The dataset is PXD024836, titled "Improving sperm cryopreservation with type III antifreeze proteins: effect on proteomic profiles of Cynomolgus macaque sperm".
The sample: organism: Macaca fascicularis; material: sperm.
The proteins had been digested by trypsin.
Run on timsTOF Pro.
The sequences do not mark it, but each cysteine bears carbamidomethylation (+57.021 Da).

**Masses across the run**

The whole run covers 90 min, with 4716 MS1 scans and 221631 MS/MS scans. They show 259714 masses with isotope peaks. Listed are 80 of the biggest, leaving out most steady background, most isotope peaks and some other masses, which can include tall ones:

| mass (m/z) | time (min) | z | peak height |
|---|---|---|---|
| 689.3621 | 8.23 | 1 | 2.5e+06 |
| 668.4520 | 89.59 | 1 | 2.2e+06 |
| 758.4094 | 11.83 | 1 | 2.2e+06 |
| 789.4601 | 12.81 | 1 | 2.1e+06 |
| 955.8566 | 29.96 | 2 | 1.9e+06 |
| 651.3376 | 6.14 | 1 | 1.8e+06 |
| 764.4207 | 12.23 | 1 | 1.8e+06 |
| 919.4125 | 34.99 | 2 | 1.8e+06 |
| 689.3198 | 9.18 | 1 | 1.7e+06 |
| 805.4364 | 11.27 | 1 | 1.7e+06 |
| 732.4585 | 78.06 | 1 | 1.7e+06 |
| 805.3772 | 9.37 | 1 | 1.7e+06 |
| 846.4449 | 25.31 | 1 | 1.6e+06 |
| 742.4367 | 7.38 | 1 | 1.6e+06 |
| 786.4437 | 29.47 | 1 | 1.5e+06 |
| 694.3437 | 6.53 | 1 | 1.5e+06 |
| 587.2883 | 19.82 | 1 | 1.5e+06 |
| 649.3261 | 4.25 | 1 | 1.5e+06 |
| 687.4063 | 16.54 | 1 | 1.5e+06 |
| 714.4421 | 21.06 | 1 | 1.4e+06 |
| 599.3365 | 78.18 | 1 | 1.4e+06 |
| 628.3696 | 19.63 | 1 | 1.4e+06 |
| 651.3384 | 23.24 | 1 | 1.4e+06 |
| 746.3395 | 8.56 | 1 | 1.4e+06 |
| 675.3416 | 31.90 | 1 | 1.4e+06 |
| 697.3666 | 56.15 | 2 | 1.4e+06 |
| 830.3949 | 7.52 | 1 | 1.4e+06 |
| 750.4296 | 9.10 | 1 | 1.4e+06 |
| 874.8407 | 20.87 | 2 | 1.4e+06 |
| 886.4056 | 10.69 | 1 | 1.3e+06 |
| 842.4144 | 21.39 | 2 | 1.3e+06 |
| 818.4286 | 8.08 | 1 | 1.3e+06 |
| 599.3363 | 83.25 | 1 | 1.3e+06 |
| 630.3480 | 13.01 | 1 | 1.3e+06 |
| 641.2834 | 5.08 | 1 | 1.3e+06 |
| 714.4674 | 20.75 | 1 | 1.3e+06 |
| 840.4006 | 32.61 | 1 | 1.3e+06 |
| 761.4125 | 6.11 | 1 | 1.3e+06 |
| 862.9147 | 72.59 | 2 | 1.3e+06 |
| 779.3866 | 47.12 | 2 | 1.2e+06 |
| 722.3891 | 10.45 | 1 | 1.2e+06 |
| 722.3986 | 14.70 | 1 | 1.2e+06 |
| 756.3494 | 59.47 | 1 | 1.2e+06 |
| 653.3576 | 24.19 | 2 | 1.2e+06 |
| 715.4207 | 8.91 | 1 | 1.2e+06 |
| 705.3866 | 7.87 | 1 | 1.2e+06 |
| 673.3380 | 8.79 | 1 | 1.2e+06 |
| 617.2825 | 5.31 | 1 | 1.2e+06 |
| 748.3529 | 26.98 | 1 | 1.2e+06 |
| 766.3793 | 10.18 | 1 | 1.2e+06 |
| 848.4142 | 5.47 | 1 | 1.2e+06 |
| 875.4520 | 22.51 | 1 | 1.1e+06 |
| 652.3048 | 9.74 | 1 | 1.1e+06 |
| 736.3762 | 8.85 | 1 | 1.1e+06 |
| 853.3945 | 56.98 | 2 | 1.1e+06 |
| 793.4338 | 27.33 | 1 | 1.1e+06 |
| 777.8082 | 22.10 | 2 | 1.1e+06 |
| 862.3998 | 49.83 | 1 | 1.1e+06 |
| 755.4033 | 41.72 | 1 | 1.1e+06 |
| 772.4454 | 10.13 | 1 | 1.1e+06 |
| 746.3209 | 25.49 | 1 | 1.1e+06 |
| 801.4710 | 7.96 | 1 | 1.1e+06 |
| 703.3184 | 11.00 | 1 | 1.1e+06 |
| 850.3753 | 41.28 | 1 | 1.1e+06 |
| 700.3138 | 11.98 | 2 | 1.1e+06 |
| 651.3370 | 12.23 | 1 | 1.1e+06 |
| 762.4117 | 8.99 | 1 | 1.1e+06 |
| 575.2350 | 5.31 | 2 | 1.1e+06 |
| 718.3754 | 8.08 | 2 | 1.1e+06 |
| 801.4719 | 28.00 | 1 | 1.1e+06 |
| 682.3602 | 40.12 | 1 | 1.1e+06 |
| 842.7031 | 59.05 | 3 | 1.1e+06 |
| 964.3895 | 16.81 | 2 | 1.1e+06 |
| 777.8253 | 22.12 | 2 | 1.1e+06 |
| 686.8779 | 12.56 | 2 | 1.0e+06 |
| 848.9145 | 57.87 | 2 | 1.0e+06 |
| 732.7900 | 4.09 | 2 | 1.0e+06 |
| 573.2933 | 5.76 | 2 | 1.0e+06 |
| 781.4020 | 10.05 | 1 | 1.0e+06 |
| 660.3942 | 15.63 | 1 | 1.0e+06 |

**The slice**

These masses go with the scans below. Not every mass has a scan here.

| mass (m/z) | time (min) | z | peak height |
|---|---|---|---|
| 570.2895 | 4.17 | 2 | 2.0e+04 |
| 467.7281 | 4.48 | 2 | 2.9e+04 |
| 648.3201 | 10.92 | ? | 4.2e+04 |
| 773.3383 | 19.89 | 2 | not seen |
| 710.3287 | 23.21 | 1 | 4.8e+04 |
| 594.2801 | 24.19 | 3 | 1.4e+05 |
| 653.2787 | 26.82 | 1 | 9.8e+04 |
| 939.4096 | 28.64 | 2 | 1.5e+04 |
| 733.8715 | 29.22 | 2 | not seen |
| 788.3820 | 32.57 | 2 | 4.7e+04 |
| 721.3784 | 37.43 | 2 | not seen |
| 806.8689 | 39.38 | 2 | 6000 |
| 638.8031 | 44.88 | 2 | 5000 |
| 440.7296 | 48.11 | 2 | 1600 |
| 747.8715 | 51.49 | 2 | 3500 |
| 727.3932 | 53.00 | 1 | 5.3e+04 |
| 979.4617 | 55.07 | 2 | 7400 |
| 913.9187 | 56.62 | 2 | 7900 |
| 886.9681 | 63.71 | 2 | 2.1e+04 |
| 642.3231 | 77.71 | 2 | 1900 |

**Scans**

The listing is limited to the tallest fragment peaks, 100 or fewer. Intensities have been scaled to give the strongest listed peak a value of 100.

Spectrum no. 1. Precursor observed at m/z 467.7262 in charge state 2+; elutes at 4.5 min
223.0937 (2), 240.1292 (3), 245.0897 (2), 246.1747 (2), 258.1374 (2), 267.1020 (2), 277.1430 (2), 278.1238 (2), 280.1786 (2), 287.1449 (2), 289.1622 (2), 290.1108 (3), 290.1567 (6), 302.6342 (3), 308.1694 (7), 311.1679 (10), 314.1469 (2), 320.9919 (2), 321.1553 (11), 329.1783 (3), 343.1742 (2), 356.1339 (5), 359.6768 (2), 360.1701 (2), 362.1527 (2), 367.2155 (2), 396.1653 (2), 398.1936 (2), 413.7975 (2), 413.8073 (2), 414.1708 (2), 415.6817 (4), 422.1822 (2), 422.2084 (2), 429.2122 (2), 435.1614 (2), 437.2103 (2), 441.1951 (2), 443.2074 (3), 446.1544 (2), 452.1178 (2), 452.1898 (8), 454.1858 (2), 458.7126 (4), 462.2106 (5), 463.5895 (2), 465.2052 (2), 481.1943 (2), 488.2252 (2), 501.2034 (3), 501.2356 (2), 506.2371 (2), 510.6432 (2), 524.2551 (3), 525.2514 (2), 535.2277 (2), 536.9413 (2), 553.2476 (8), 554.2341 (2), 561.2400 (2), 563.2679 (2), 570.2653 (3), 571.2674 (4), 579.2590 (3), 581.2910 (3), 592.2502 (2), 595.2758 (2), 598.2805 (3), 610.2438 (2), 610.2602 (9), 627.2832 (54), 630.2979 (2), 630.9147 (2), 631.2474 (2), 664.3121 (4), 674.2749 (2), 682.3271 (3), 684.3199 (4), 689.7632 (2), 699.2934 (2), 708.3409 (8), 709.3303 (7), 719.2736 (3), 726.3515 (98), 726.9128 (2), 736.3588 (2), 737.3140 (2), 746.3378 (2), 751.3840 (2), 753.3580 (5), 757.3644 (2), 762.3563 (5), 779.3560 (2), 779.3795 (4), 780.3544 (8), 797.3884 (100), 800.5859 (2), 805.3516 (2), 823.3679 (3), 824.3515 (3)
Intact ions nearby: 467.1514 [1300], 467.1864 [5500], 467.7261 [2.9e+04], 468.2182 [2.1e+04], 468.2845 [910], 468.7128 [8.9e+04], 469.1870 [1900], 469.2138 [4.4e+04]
Best match: HAVGTMYR
Confidence in the match: 98%
Other possibilities: none found
Annotated peaks:
570.2653 y4
627.2832 y5
314.1469 y5²⁺
726.3515 y6
797.3884 y7
308.1694 b3
321.1553 y2-NH3
452.1898 y3-NH3
610.2602 y5-NH3
708.3409 y6-H2O
709.3303 y6-NH3
779.3795 y7-H2O
780.3544 y7-NH3
290.1567 b3-H2O
579.2590 b6-H2O
329.1783 internal-AVGT

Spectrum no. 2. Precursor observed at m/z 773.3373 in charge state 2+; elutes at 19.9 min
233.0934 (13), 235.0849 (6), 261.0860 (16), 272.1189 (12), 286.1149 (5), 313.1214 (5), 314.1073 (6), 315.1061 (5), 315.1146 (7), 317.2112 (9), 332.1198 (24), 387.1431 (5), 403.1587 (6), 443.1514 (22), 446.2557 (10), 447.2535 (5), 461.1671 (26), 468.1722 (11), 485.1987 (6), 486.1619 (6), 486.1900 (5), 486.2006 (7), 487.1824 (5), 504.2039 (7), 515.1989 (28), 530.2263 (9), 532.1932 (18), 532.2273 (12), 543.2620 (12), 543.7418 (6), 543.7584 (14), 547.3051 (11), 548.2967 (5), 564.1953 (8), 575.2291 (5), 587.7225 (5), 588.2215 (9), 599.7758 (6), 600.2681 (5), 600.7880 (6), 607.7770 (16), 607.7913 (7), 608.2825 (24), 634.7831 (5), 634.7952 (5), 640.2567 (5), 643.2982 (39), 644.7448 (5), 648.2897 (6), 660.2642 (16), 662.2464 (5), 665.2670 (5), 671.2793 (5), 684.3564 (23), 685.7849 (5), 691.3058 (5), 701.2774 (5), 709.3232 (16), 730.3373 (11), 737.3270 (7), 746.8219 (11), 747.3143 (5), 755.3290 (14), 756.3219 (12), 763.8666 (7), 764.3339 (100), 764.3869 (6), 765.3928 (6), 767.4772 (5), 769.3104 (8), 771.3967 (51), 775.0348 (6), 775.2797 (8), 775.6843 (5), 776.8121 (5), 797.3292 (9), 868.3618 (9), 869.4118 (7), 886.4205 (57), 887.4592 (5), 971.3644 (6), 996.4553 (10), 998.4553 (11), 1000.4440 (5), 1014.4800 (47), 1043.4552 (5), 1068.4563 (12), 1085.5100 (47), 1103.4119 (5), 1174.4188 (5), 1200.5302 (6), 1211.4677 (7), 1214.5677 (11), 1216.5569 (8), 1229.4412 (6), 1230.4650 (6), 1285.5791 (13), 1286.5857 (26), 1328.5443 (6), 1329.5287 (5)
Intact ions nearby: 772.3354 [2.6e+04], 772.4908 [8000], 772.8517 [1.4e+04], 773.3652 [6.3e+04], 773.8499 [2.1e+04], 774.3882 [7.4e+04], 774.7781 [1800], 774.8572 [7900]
Best match: EMAEAQDSHTEVAK
Confidence in the match: 99%
Other possibilities: none found
Annotated peaks:
317.2112 y3
446.2557 y4
547.3051 y5
684.3564 y6
771.3967 y7
886.4205 y8
1014.4800 y9
1085.5100 y10
543.2620 y10²⁺
1214.5677 y11
607.7913 y11²⁺
1285.5791 y12
643.2982 y12²⁺
261.0860 b2
332.1198 b3
461.1671 b4
532.1932 b5
660.2642 b6
775.2797 b7
1328.5443 b12
869.4118 y8-NH3
996.4553 y9-H2O
634.7952 y12-NH3²⁺
443.1514 b4-H2O
1211.4677 b11-H2O
233.0934 a2
764.3339 parent-H2O²⁺
403.1587 internal-MAEA
543.7584 y10²⁺+i

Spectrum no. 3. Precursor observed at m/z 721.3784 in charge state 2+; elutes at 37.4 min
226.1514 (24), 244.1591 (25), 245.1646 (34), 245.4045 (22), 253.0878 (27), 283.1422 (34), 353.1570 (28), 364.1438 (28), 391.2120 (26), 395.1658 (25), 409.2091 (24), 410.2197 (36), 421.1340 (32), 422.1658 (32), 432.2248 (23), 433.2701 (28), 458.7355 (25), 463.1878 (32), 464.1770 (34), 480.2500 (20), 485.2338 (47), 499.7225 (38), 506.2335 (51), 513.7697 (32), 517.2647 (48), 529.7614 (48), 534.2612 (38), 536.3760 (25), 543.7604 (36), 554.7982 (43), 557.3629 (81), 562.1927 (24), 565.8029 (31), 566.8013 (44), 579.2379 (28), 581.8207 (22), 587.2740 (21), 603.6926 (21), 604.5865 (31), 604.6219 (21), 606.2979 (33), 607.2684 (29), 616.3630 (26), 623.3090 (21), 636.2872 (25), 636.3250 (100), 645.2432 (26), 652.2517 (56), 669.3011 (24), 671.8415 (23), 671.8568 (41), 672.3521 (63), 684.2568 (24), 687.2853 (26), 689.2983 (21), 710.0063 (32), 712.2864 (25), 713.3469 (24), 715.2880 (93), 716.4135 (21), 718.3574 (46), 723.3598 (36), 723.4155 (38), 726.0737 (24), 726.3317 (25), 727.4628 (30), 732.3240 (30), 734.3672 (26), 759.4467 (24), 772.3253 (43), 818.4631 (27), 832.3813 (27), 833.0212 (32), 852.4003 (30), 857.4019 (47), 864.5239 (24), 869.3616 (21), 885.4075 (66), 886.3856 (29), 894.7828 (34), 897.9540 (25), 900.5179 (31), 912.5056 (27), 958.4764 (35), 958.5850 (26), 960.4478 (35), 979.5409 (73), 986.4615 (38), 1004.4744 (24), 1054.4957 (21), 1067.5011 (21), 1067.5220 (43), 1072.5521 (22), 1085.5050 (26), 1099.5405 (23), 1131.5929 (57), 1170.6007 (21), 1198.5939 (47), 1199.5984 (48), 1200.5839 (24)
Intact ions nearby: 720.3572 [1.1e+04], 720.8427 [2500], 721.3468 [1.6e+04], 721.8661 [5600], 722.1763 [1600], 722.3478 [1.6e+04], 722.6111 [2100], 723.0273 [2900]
Best match: VAYEDHGITVLPK
Confidence in the match: 99%
Other possibilities: none found
Annotated peaks:
244.1591 y2
557.3629 y5
727.4628 y7
864.5239 y8
979.5409 y9
554.7982 y10²⁺
636.3250 y11²⁺
671.8568 y12²⁺
715.2880 b6
772.3253 b7
885.4075 b8
986.4615 b9
1085.5050 b10
1198.5939 b11
226.1514 y2-H2O
1067.5220 b10-H2O
534.2612 b10-H2O²⁺
857.4019 a8
1170.6007 a11
672.3521 y12²⁺+i
1199.5984 b11+i

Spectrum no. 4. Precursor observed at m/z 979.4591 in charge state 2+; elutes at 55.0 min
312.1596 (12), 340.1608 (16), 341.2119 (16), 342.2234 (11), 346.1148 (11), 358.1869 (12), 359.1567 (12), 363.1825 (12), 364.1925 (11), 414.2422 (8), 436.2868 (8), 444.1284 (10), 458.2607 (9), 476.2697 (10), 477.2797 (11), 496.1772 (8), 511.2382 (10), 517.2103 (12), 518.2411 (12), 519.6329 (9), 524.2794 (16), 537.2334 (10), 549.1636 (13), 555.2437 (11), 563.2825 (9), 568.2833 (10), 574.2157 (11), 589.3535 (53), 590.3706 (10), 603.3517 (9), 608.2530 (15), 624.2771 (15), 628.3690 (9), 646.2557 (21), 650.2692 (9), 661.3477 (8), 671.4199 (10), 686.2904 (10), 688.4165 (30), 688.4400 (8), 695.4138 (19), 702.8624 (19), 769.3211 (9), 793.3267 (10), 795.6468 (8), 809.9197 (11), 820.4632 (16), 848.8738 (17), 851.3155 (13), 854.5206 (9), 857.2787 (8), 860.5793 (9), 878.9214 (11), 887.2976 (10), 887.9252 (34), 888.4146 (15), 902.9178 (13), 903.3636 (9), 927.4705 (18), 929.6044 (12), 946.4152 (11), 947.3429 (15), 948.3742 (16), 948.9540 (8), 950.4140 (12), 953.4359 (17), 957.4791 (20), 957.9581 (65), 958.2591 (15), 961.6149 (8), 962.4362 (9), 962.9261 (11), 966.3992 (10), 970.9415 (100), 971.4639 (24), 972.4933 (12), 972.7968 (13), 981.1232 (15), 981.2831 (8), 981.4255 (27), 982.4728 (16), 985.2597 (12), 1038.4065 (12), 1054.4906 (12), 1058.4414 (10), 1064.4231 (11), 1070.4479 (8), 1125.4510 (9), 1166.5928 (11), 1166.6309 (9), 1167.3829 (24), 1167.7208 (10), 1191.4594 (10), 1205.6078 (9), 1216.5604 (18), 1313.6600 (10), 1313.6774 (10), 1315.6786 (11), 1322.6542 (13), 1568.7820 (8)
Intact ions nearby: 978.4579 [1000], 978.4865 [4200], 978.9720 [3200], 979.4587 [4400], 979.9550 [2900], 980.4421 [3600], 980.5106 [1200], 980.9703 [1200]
Best match: GQK[+43.0058]CEFQDAYVLLSEK
Confidence in the match: 40%
Other possibilities: none found
Annotated peaks:
363.1825 y3
476.2697 y4
589.3535 y5
688.4165 y6
517.2103 b4
646.2557 b5
793.3267 b6
458.2607 y4-H2O
340.1608 b3-NH3
903.3636 b7-H2O
970.9415 parent-NH3²⁺

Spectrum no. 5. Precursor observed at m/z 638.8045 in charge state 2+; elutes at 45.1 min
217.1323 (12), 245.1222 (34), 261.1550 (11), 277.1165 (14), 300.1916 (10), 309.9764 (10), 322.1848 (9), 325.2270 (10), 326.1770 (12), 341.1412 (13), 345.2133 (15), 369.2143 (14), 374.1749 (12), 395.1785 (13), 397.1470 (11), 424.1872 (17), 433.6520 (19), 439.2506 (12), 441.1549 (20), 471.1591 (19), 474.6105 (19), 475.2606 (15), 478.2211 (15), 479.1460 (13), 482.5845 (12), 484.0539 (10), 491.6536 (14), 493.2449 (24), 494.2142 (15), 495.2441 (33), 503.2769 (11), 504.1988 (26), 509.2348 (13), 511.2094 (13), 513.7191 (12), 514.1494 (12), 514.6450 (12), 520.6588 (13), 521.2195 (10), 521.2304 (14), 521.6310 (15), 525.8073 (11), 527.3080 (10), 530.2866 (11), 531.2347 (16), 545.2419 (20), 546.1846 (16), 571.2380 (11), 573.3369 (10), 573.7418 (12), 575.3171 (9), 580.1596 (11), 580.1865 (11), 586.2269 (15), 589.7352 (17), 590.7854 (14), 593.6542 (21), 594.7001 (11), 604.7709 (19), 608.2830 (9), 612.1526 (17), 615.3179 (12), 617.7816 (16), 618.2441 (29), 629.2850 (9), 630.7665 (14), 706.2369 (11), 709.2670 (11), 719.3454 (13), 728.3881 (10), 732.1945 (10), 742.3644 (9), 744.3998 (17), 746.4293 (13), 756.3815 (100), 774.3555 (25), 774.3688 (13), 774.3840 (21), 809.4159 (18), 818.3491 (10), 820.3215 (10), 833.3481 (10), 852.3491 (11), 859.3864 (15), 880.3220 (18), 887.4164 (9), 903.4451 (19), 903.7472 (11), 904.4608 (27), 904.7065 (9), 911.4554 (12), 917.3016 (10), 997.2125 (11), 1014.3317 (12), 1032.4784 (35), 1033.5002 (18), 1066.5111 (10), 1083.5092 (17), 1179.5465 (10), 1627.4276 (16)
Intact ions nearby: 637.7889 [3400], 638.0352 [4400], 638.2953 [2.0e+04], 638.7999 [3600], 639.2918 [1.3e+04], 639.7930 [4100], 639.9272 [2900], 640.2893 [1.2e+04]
Best match: PFEFPPEAQSK
Confidence in the match: 45%
Other possibilities: none found
Annotated peaks:
756.3815 y7
903.4451 y8
1032.4784 y9
1179.5465 y10
245.1222 b2
374.1749 b3
521.2304 b4
545.2419 y5-NH3
217.1323 a2

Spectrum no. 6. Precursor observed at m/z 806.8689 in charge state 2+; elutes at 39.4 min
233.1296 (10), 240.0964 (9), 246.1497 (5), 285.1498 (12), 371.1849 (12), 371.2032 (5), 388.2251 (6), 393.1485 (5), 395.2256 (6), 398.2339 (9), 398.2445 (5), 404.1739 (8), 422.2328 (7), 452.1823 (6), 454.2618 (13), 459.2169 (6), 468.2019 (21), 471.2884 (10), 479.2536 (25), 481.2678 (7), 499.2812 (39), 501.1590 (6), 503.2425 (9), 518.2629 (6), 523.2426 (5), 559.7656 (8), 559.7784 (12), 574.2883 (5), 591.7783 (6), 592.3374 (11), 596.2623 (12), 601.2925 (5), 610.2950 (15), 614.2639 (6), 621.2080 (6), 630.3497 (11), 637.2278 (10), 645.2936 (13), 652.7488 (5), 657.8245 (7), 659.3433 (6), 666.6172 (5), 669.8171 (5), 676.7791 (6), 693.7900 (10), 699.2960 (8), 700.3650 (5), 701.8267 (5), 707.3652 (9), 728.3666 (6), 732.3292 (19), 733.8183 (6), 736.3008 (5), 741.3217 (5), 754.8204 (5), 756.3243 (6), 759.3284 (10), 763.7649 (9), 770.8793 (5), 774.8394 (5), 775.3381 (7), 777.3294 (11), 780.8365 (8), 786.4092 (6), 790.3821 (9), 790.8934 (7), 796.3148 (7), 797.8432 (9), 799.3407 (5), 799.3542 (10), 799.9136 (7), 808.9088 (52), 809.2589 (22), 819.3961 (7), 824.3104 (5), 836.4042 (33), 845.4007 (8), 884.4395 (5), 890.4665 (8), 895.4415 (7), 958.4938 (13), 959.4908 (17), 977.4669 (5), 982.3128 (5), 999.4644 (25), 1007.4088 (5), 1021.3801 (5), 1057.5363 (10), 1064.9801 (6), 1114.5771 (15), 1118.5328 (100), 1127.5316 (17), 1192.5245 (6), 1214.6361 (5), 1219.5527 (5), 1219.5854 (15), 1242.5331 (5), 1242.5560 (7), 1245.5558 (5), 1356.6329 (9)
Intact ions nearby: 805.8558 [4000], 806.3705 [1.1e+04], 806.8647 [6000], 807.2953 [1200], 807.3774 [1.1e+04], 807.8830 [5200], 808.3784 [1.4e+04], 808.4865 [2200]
Best match: EQLDQYEDLGFQK
Confidence in the match: 99%
Other possibilities: none found
Annotated peaks:
422.2328 y3
479.2536 y4
592.3374 y5
707.3652 y6
836.4042 y7
999.4644 y8
1127.5316 y9
1242.5560 y10
371.1849 b3
614.2639 b5
777.3294 b6
1021.3801 b8
669.8171 y11-NH3²⁺
240.0964 b2-H2O
468.2019 b4-H2O
596.2623 b5-H2O
759.3284 b6-H2O
Probably co-isolated: M[+15.9949]LCDTWCIEAAAR, charge 2, m/z 806.84; its peaks: y4 388.2251, y6 630.3497, b5 637.2278, y7 790.3821, y10 1192.5245

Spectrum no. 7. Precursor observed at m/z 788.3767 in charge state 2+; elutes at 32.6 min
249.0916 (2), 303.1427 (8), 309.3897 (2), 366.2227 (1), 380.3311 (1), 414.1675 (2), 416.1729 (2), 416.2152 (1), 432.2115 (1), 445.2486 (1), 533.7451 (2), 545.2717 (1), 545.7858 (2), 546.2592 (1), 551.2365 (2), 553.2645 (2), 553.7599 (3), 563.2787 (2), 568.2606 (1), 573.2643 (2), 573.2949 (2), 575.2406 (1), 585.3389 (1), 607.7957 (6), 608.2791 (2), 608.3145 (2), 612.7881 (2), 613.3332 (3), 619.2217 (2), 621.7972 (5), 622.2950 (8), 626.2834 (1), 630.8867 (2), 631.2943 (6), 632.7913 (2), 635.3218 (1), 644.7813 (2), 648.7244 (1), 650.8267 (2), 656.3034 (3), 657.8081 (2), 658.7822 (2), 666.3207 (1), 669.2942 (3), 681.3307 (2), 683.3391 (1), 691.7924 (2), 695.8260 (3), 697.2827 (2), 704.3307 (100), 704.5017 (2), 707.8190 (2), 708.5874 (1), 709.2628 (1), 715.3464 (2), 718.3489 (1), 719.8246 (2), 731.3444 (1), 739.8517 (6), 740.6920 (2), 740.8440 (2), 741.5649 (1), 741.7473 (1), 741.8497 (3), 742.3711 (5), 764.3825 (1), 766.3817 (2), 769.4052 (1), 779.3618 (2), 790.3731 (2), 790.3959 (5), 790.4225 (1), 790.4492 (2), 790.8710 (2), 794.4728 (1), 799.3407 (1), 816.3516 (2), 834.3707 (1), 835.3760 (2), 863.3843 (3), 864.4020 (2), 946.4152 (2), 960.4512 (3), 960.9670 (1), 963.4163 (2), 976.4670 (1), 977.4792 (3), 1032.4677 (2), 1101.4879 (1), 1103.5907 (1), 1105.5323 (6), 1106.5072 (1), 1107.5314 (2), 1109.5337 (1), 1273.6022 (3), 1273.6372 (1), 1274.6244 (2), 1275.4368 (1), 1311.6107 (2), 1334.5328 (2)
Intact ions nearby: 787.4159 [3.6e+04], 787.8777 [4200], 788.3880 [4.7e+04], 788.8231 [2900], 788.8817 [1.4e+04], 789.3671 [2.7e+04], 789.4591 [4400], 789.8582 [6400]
Best match: PAPPLHESMALEHF
Confidence in the match: 99%
Other possibilities: none found
Annotated peaks:
303.1427 y2
545.2717 y4
834.3707 y7
963.4163 y8
704.3307 y12²⁺
739.8517 y13²⁺
613.3332 b6
742.3711 b7
960.4512 b9
1273.6022 b12
414.1675 y3-H2O
816.3516 y7-H2O
779.3618 parent-H2O²⁺
445.2486 internal-PPLH

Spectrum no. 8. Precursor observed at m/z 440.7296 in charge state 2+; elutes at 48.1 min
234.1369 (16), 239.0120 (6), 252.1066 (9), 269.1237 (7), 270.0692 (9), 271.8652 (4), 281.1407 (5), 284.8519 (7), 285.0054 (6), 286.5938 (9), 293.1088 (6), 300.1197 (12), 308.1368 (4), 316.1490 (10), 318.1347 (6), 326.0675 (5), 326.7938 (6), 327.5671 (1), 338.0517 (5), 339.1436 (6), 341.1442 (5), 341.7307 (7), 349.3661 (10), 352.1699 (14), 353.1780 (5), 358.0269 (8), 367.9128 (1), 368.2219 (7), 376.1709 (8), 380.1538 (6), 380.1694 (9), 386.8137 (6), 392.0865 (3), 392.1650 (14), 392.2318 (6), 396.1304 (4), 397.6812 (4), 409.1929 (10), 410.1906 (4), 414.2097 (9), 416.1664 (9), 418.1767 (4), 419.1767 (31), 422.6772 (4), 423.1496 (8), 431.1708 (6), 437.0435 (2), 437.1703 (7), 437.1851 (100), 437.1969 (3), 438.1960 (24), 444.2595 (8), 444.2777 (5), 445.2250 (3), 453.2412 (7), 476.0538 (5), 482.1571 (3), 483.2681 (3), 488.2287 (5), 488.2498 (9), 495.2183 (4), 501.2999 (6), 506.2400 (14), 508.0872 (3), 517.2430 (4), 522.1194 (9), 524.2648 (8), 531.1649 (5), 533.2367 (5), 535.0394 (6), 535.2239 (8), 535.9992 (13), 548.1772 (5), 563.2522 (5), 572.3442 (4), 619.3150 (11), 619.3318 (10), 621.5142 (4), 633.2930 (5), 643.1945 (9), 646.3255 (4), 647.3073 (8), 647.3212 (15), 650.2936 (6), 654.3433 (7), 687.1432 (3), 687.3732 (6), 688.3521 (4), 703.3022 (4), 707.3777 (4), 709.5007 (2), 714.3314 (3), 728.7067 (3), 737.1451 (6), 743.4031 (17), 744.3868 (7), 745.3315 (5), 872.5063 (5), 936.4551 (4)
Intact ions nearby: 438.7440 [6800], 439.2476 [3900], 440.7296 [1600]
Best match: HGGGAGPISK
Confidence in the match: 99%
Other possibilities: none found
Annotated peaks:
444.2777 y4
501.2999 y5
572.3442 y6
743.4031 y9
252.1066 b3
380.1694 b5
437.1851 b6
647.3212 b8
419.1767 b6-H2O
352.1699 a5
409.1929 a6

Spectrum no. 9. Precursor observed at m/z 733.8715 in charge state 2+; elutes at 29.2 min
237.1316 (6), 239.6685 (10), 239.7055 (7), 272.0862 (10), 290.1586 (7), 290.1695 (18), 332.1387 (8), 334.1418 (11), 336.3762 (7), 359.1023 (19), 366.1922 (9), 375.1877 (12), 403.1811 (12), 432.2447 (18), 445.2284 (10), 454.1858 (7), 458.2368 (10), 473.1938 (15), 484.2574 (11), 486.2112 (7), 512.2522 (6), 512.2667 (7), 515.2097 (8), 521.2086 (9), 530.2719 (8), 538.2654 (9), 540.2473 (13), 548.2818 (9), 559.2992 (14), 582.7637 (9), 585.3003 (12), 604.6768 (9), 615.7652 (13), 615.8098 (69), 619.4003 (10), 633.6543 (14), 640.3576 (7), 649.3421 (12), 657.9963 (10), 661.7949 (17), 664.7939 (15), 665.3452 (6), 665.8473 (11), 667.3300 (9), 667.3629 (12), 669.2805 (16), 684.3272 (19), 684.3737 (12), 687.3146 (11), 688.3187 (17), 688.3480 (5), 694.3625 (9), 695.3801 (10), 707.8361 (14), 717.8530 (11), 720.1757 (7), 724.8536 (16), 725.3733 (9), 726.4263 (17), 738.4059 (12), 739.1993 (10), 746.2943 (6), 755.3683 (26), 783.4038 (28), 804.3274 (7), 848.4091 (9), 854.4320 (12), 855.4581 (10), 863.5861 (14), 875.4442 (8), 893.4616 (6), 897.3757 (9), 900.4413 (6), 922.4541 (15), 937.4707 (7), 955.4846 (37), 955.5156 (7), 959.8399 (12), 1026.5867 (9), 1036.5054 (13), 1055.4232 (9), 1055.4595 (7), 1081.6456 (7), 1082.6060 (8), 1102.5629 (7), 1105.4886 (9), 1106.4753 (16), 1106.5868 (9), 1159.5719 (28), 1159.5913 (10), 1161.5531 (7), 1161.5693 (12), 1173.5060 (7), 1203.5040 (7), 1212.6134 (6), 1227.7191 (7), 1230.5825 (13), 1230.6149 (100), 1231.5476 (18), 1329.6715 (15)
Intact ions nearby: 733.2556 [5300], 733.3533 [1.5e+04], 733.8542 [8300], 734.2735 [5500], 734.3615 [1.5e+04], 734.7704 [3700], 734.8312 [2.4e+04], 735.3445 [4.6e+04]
Best match: HVAGFTVAHDVSAR
Confidence in the match: 99%
Other possibilities: none found
Annotated peaks:
432.2447 y4
684.3272 y6
755.3683 y7
854.4320 y8
955.4846 y9
1102.5629 y10
1159.5913 y11
1230.6149 y12
615.8098 y12²⁺
1329.6715 y13
665.3452 y13²⁺
237.1316 b2
512.2667 b5
783.4038 b8
937.4707 y9-H2O
1212.6134 y12-H2O
290.1586 b3-H2O
694.3625 b7-H2O
724.8536 parent-H2O²⁺
725.3733 parent-NH3²⁺

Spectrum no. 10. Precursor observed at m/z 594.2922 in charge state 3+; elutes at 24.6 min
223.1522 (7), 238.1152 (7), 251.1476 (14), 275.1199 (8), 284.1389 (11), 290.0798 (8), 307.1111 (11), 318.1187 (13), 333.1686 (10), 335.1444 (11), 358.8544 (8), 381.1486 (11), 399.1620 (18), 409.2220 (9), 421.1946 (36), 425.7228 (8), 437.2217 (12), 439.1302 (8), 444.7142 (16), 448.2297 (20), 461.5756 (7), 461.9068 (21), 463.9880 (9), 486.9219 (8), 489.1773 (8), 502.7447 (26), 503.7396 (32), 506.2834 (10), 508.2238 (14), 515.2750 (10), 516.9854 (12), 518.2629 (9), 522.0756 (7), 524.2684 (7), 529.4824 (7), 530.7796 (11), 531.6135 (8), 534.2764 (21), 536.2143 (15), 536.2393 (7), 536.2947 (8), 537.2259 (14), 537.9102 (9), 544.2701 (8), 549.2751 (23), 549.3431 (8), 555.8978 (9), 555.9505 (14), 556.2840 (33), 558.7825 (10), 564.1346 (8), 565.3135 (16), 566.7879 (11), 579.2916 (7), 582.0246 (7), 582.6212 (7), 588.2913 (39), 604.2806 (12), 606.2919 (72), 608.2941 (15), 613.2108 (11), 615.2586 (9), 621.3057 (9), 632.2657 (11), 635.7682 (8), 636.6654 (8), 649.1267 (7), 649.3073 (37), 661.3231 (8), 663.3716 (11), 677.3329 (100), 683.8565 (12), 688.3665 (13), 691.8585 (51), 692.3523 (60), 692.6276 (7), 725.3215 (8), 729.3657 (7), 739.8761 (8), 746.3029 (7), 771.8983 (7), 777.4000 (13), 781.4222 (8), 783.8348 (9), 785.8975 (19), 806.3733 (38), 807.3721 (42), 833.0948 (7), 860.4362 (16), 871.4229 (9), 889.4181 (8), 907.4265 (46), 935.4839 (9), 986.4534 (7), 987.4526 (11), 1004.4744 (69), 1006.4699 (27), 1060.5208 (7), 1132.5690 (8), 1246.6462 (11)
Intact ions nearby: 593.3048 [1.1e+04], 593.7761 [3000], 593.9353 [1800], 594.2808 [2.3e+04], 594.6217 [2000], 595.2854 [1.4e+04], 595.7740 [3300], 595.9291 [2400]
Best match: DPWHIKPTEAGTICR
Confidence in the match: 99%
Other possibilities: none found
Annotated peaks:
335.1444 y2
448.2297 y3
549.2751 y4
606.2919 y5
677.3329 y6
806.3733 y7
907.4265 y8
1004.4744 y9
502.7447 y9²⁺
1132.5690 y10
566.7879 y10²⁺
691.8585 y12²⁺
461.5756 y12³⁺
555.9505 y14³⁺
399.1620 b3
536.2143 b4
649.3073 b5
777.4000 b6
588.2913 b10²⁺
318.1187 y2-NH3
889.4181 y8-H2O
986.4534 y9-H2O
987.4526 y9-NH3
381.1486 b3-H2O
579.2916 b10-H2O²⁺
608.2941 b11-NH3²⁺
508.2238 a4
621.3057 a5
223.1522 internal-HI-CO
251.1476 internal-HI
284.1389 internal-PW
421.1946 internal-PWH
534.2764 internal-PWHI

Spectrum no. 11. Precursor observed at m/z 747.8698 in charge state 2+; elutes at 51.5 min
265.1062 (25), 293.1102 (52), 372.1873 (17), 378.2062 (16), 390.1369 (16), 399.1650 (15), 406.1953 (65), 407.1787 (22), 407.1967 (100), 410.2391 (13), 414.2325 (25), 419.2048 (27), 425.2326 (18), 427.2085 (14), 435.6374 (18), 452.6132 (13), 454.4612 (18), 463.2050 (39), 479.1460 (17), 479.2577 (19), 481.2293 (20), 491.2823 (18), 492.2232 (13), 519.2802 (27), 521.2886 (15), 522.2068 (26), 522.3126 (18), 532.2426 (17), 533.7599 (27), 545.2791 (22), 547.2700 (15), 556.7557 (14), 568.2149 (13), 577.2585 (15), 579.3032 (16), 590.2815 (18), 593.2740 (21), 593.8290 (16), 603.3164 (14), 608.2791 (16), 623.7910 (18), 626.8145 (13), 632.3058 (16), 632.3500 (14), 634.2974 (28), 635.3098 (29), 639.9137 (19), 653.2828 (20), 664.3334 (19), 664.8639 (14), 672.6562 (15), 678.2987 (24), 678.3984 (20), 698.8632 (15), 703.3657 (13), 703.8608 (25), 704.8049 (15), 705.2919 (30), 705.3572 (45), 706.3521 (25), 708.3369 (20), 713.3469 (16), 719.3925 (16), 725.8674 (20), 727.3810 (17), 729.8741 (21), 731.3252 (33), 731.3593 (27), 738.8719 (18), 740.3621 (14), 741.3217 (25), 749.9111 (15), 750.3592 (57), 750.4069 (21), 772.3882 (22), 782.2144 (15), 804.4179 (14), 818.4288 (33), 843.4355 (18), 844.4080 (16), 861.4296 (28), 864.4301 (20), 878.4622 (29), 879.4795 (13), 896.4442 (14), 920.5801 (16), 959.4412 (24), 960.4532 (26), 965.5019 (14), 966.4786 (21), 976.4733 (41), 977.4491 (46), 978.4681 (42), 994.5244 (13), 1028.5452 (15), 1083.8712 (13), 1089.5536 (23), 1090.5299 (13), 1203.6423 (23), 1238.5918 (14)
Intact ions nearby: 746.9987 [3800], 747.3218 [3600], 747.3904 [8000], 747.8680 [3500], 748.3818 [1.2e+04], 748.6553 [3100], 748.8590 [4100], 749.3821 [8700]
Best match: no reliable match

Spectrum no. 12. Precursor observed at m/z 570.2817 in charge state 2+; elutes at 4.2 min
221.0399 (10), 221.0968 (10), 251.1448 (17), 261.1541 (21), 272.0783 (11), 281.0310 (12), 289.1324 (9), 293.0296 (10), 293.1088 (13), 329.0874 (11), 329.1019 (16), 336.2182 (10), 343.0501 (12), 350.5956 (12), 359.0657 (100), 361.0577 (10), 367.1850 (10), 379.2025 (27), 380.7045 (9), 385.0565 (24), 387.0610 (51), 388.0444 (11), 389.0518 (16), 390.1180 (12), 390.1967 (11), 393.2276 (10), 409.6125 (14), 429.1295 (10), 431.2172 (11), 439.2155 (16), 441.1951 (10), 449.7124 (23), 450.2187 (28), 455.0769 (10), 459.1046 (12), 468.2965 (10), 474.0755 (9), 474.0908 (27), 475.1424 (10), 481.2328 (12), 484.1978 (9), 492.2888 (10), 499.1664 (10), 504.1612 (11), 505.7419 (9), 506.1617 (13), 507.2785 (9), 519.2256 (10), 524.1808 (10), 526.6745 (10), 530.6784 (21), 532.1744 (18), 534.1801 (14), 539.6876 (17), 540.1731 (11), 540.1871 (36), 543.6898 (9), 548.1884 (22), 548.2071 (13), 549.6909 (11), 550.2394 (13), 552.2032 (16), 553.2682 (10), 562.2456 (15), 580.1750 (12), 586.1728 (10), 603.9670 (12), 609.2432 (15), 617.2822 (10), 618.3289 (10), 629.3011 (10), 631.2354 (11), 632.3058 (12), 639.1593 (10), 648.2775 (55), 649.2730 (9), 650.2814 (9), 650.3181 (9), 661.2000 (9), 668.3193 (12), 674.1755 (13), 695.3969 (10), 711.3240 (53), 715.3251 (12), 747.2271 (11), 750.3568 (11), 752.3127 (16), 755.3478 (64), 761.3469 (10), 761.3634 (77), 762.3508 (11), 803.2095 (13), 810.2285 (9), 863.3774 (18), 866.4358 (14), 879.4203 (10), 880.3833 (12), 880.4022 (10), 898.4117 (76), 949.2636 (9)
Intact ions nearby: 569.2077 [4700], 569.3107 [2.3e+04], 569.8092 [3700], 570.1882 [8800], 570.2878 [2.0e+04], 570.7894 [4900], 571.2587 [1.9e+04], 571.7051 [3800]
Best match: LQHLEEENK
Confidence in the match: 98%
Other possibilities: none found
Annotated peaks:
261.1541 y2
390.1967 y3
648.2775 y5
761.3634 y6
898.4117 y7
449.7124 y7²⁺
379.2025 b3
492.2888 b4
879.4203 b7
880.4022 y7-H2O
441.1951 y7-NH3²⁺

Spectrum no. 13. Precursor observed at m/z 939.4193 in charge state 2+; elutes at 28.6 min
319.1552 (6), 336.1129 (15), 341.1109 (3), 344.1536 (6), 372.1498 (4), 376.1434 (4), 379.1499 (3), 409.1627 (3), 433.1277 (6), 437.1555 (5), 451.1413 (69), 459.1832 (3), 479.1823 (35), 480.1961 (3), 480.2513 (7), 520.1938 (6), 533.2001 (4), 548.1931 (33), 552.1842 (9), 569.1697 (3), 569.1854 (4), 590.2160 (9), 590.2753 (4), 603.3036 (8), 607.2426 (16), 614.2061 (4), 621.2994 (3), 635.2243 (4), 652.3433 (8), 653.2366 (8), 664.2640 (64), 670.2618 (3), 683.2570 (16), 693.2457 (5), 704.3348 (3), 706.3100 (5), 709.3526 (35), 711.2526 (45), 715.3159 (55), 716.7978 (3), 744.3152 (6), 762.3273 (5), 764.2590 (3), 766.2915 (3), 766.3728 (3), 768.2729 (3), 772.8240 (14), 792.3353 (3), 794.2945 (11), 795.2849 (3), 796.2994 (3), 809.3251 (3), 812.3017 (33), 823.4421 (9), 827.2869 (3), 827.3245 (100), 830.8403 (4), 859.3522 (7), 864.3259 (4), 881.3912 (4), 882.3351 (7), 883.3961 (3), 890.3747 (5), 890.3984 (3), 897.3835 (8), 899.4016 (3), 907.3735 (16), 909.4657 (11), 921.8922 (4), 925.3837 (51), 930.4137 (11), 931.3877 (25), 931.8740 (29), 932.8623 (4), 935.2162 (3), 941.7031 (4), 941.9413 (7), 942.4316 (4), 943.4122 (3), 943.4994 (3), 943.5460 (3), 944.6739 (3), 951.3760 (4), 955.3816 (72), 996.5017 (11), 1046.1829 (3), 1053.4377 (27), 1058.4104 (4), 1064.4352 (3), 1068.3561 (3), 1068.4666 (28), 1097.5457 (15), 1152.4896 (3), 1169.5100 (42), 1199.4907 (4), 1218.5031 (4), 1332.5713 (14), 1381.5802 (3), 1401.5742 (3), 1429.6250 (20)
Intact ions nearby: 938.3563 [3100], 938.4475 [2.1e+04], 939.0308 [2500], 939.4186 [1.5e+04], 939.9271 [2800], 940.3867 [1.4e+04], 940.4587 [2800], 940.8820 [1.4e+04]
Best match: GSYEDTQTSSLGTASAFR
Confidence in the match: 90%
Other possibilities: none found
Annotated peaks:
480.2513 y4
652.3433 y6
709.3526 y7
909.4657 y9
996.5017 y10
1097.5457 y11
437.1555 b4
552.1842 b5
653.2366 b6
882.3351 b8
635.2243 b6-H2O
764.2590 b7-NH3
864.3259 b8-H2O
951.3760 b9-H2O
1381.5802 b14-NH3
930.4137 parent-H2O²⁺
Probably co-isolated: YGDDPYTLQYGQCGDK, charge 2, m/z 940.38; its peaks: y3 319.1552, b3 336.1129, b4 451.1413, b5 548.1931, y5 607.2426, y6 664.2640, b6 711.2526, b7 812.3017, y7 827.3245, b8 925.3837, y8 955.3816, b9 1053.4377, y9 1068.4666, y10 1169.5100, y11 1332.5713, b12 1401.5742, y12 1429.6250

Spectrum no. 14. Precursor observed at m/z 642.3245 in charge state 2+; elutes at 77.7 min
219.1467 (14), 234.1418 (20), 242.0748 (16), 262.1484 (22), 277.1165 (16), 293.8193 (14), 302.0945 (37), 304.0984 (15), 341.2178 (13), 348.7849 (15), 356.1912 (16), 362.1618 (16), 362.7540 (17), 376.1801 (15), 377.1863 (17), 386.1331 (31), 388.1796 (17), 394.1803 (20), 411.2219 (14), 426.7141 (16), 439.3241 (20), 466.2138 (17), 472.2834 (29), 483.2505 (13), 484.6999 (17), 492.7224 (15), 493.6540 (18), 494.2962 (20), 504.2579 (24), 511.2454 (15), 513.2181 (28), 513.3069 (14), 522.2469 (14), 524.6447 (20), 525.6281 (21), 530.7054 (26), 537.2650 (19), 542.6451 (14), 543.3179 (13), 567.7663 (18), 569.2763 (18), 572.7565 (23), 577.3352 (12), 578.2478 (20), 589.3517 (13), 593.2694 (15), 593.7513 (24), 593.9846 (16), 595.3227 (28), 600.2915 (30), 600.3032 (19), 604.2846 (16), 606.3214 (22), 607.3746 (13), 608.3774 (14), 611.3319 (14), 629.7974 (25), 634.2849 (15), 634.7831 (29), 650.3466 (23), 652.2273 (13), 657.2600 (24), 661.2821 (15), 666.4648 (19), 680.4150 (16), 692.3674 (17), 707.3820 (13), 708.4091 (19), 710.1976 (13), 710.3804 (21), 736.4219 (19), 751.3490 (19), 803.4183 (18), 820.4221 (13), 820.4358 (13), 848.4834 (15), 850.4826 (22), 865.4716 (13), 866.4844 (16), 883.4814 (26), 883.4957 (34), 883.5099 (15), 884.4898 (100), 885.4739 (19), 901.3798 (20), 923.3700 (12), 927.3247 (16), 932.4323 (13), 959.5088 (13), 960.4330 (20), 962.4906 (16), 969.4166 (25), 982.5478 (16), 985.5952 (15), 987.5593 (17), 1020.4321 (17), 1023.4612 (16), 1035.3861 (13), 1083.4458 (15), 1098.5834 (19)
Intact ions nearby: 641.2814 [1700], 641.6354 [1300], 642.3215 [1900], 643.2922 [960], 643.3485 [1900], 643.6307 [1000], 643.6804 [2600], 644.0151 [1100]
Best match: DADVFELFLSK
Confidence in the match: 90%
Other possibilities: none found
Annotated peaks:
234.1418 y2
494.2962 y4
607.3746 y5
736.4219 y6
883.4814 y7
982.5478 y8
302.0945 b3
865.4716 y7-H2O

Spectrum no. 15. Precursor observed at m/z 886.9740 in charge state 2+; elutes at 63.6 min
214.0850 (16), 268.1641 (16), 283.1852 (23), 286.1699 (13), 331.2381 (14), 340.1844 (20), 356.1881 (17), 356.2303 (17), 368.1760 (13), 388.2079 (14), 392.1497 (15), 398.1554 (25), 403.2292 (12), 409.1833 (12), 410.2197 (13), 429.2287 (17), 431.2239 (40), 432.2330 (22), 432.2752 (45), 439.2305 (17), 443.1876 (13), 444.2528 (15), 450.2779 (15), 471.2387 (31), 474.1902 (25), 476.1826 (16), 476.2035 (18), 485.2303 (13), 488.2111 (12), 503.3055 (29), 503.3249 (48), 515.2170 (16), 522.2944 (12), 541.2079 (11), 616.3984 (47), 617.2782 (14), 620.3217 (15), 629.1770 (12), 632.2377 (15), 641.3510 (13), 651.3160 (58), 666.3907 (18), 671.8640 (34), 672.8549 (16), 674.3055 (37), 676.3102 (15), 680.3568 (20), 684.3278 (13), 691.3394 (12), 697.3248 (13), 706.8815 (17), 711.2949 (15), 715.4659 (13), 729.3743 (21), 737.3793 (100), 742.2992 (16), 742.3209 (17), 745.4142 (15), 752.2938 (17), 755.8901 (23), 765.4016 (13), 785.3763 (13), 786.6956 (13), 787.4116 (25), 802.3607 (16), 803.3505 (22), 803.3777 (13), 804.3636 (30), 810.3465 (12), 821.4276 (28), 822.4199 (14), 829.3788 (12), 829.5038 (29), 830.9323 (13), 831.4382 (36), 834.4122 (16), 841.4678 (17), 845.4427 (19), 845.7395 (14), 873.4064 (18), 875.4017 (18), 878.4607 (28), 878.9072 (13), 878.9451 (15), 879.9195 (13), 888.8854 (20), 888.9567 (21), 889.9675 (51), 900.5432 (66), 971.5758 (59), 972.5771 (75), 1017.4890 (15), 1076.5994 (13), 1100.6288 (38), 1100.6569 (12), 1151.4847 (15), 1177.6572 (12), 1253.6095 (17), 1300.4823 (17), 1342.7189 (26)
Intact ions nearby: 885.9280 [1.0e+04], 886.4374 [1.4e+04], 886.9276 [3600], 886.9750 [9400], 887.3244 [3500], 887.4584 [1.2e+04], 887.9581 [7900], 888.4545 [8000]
Best match: ISVMGGEQAANVLATIAK
Confidence in the match: 99%
Other possibilities: none found
Annotated peaks:
432.2752 y4
503.3055 y5
616.3984 y6
715.4659 y7
829.5038 y8
900.5432 y9
971.5758 y10
1342.7189 y14
671.8640 y14²⁺
737.3793 y15²⁺
431.2239 b4
674.3055 b7
802.3607 b8
873.4064 b9
821.4276 y17-H2O²⁺
1253.6095 b13-NH3
878.4607 parent-NH3²⁺
356.1881 internal-AANV

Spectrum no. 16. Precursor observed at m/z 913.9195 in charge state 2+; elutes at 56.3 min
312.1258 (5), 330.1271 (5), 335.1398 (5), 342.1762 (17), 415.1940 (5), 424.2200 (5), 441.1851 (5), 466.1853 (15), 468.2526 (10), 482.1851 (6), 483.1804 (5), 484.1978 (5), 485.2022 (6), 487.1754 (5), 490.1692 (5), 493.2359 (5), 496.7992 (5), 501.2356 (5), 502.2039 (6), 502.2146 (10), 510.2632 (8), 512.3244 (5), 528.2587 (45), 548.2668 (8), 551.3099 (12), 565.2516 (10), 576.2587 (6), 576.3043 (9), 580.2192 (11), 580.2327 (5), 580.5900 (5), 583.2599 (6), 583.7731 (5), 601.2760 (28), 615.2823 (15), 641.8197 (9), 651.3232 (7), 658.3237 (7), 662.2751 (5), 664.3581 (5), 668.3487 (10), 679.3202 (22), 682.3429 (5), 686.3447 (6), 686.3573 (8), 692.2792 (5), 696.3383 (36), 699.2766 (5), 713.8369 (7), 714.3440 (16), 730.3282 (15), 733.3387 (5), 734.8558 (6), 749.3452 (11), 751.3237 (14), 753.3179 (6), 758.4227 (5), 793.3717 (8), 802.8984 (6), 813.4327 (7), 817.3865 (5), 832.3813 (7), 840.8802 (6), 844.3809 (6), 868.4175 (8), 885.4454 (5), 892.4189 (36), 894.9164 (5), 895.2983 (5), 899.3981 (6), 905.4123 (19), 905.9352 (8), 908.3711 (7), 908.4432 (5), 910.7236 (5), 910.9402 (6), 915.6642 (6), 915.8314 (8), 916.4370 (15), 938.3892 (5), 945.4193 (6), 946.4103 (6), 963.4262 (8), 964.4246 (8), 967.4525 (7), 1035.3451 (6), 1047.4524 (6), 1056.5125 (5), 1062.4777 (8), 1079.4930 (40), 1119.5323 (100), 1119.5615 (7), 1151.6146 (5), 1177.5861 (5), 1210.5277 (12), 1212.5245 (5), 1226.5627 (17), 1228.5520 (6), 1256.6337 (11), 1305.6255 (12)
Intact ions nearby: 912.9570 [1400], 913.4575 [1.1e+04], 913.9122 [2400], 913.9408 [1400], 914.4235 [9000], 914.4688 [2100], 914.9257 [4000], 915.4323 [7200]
Best match: EEAATVFNTLK[+43.0058]NMCR
Confidence in the match: 90%
Other possibilities: none found
Annotated peaks:
335.1398 y2
466.1853 y3
580.2327 y4
751.3237 y5
1079.4930 y8
1226.5627 y9
713.8369 y11²⁺
749.3452 y12²⁺
330.1271 b3
502.2146 b5
601.2760 b6
963.4262 b9
1062.4777 y8-NH3
840.8802 y14-NH3²⁺
484.1978 b5-H2O
583.2599 b6-H2O
730.3282 b7-H2O
844.3809 b8-H2O
945.4193 b9-H2O
946.4103 b9-NH3
905.4123 parent-NH3²⁺
964.4246 b9+i

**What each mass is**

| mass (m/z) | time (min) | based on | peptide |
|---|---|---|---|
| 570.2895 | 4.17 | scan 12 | LQHLEEENK |
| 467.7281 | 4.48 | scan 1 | HAVGTMYR |
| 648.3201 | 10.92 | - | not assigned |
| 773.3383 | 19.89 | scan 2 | EMAEAQDSHTEVAK |
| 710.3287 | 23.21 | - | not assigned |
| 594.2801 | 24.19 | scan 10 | DPWHIKPTEAGTICR |
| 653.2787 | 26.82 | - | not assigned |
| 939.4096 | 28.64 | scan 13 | GSYEDTQTSSLGTASAFR |
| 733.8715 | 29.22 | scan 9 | HVAGFTVAHDVSAR |
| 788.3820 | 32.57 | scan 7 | PAPPLHESMALEHF |
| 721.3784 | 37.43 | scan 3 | VAYEDHGITVLPK |
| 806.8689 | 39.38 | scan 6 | EQLDQYEDLGFQK |
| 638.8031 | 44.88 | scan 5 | PFEFPPEAQSK (only a guess) |
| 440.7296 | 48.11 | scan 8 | HGGGAGPISK |
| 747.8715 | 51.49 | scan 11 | not assigned |
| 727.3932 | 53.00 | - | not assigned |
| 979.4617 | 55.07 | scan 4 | GQK[+43.0058]CEFQDAYVLLSEK (only a guess) |
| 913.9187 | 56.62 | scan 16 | EEAATVFNTLK[+43.0058]NMCR |
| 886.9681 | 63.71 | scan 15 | ISVMGGEQAANVLATIAK |
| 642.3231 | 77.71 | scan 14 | DADVFELFLSK |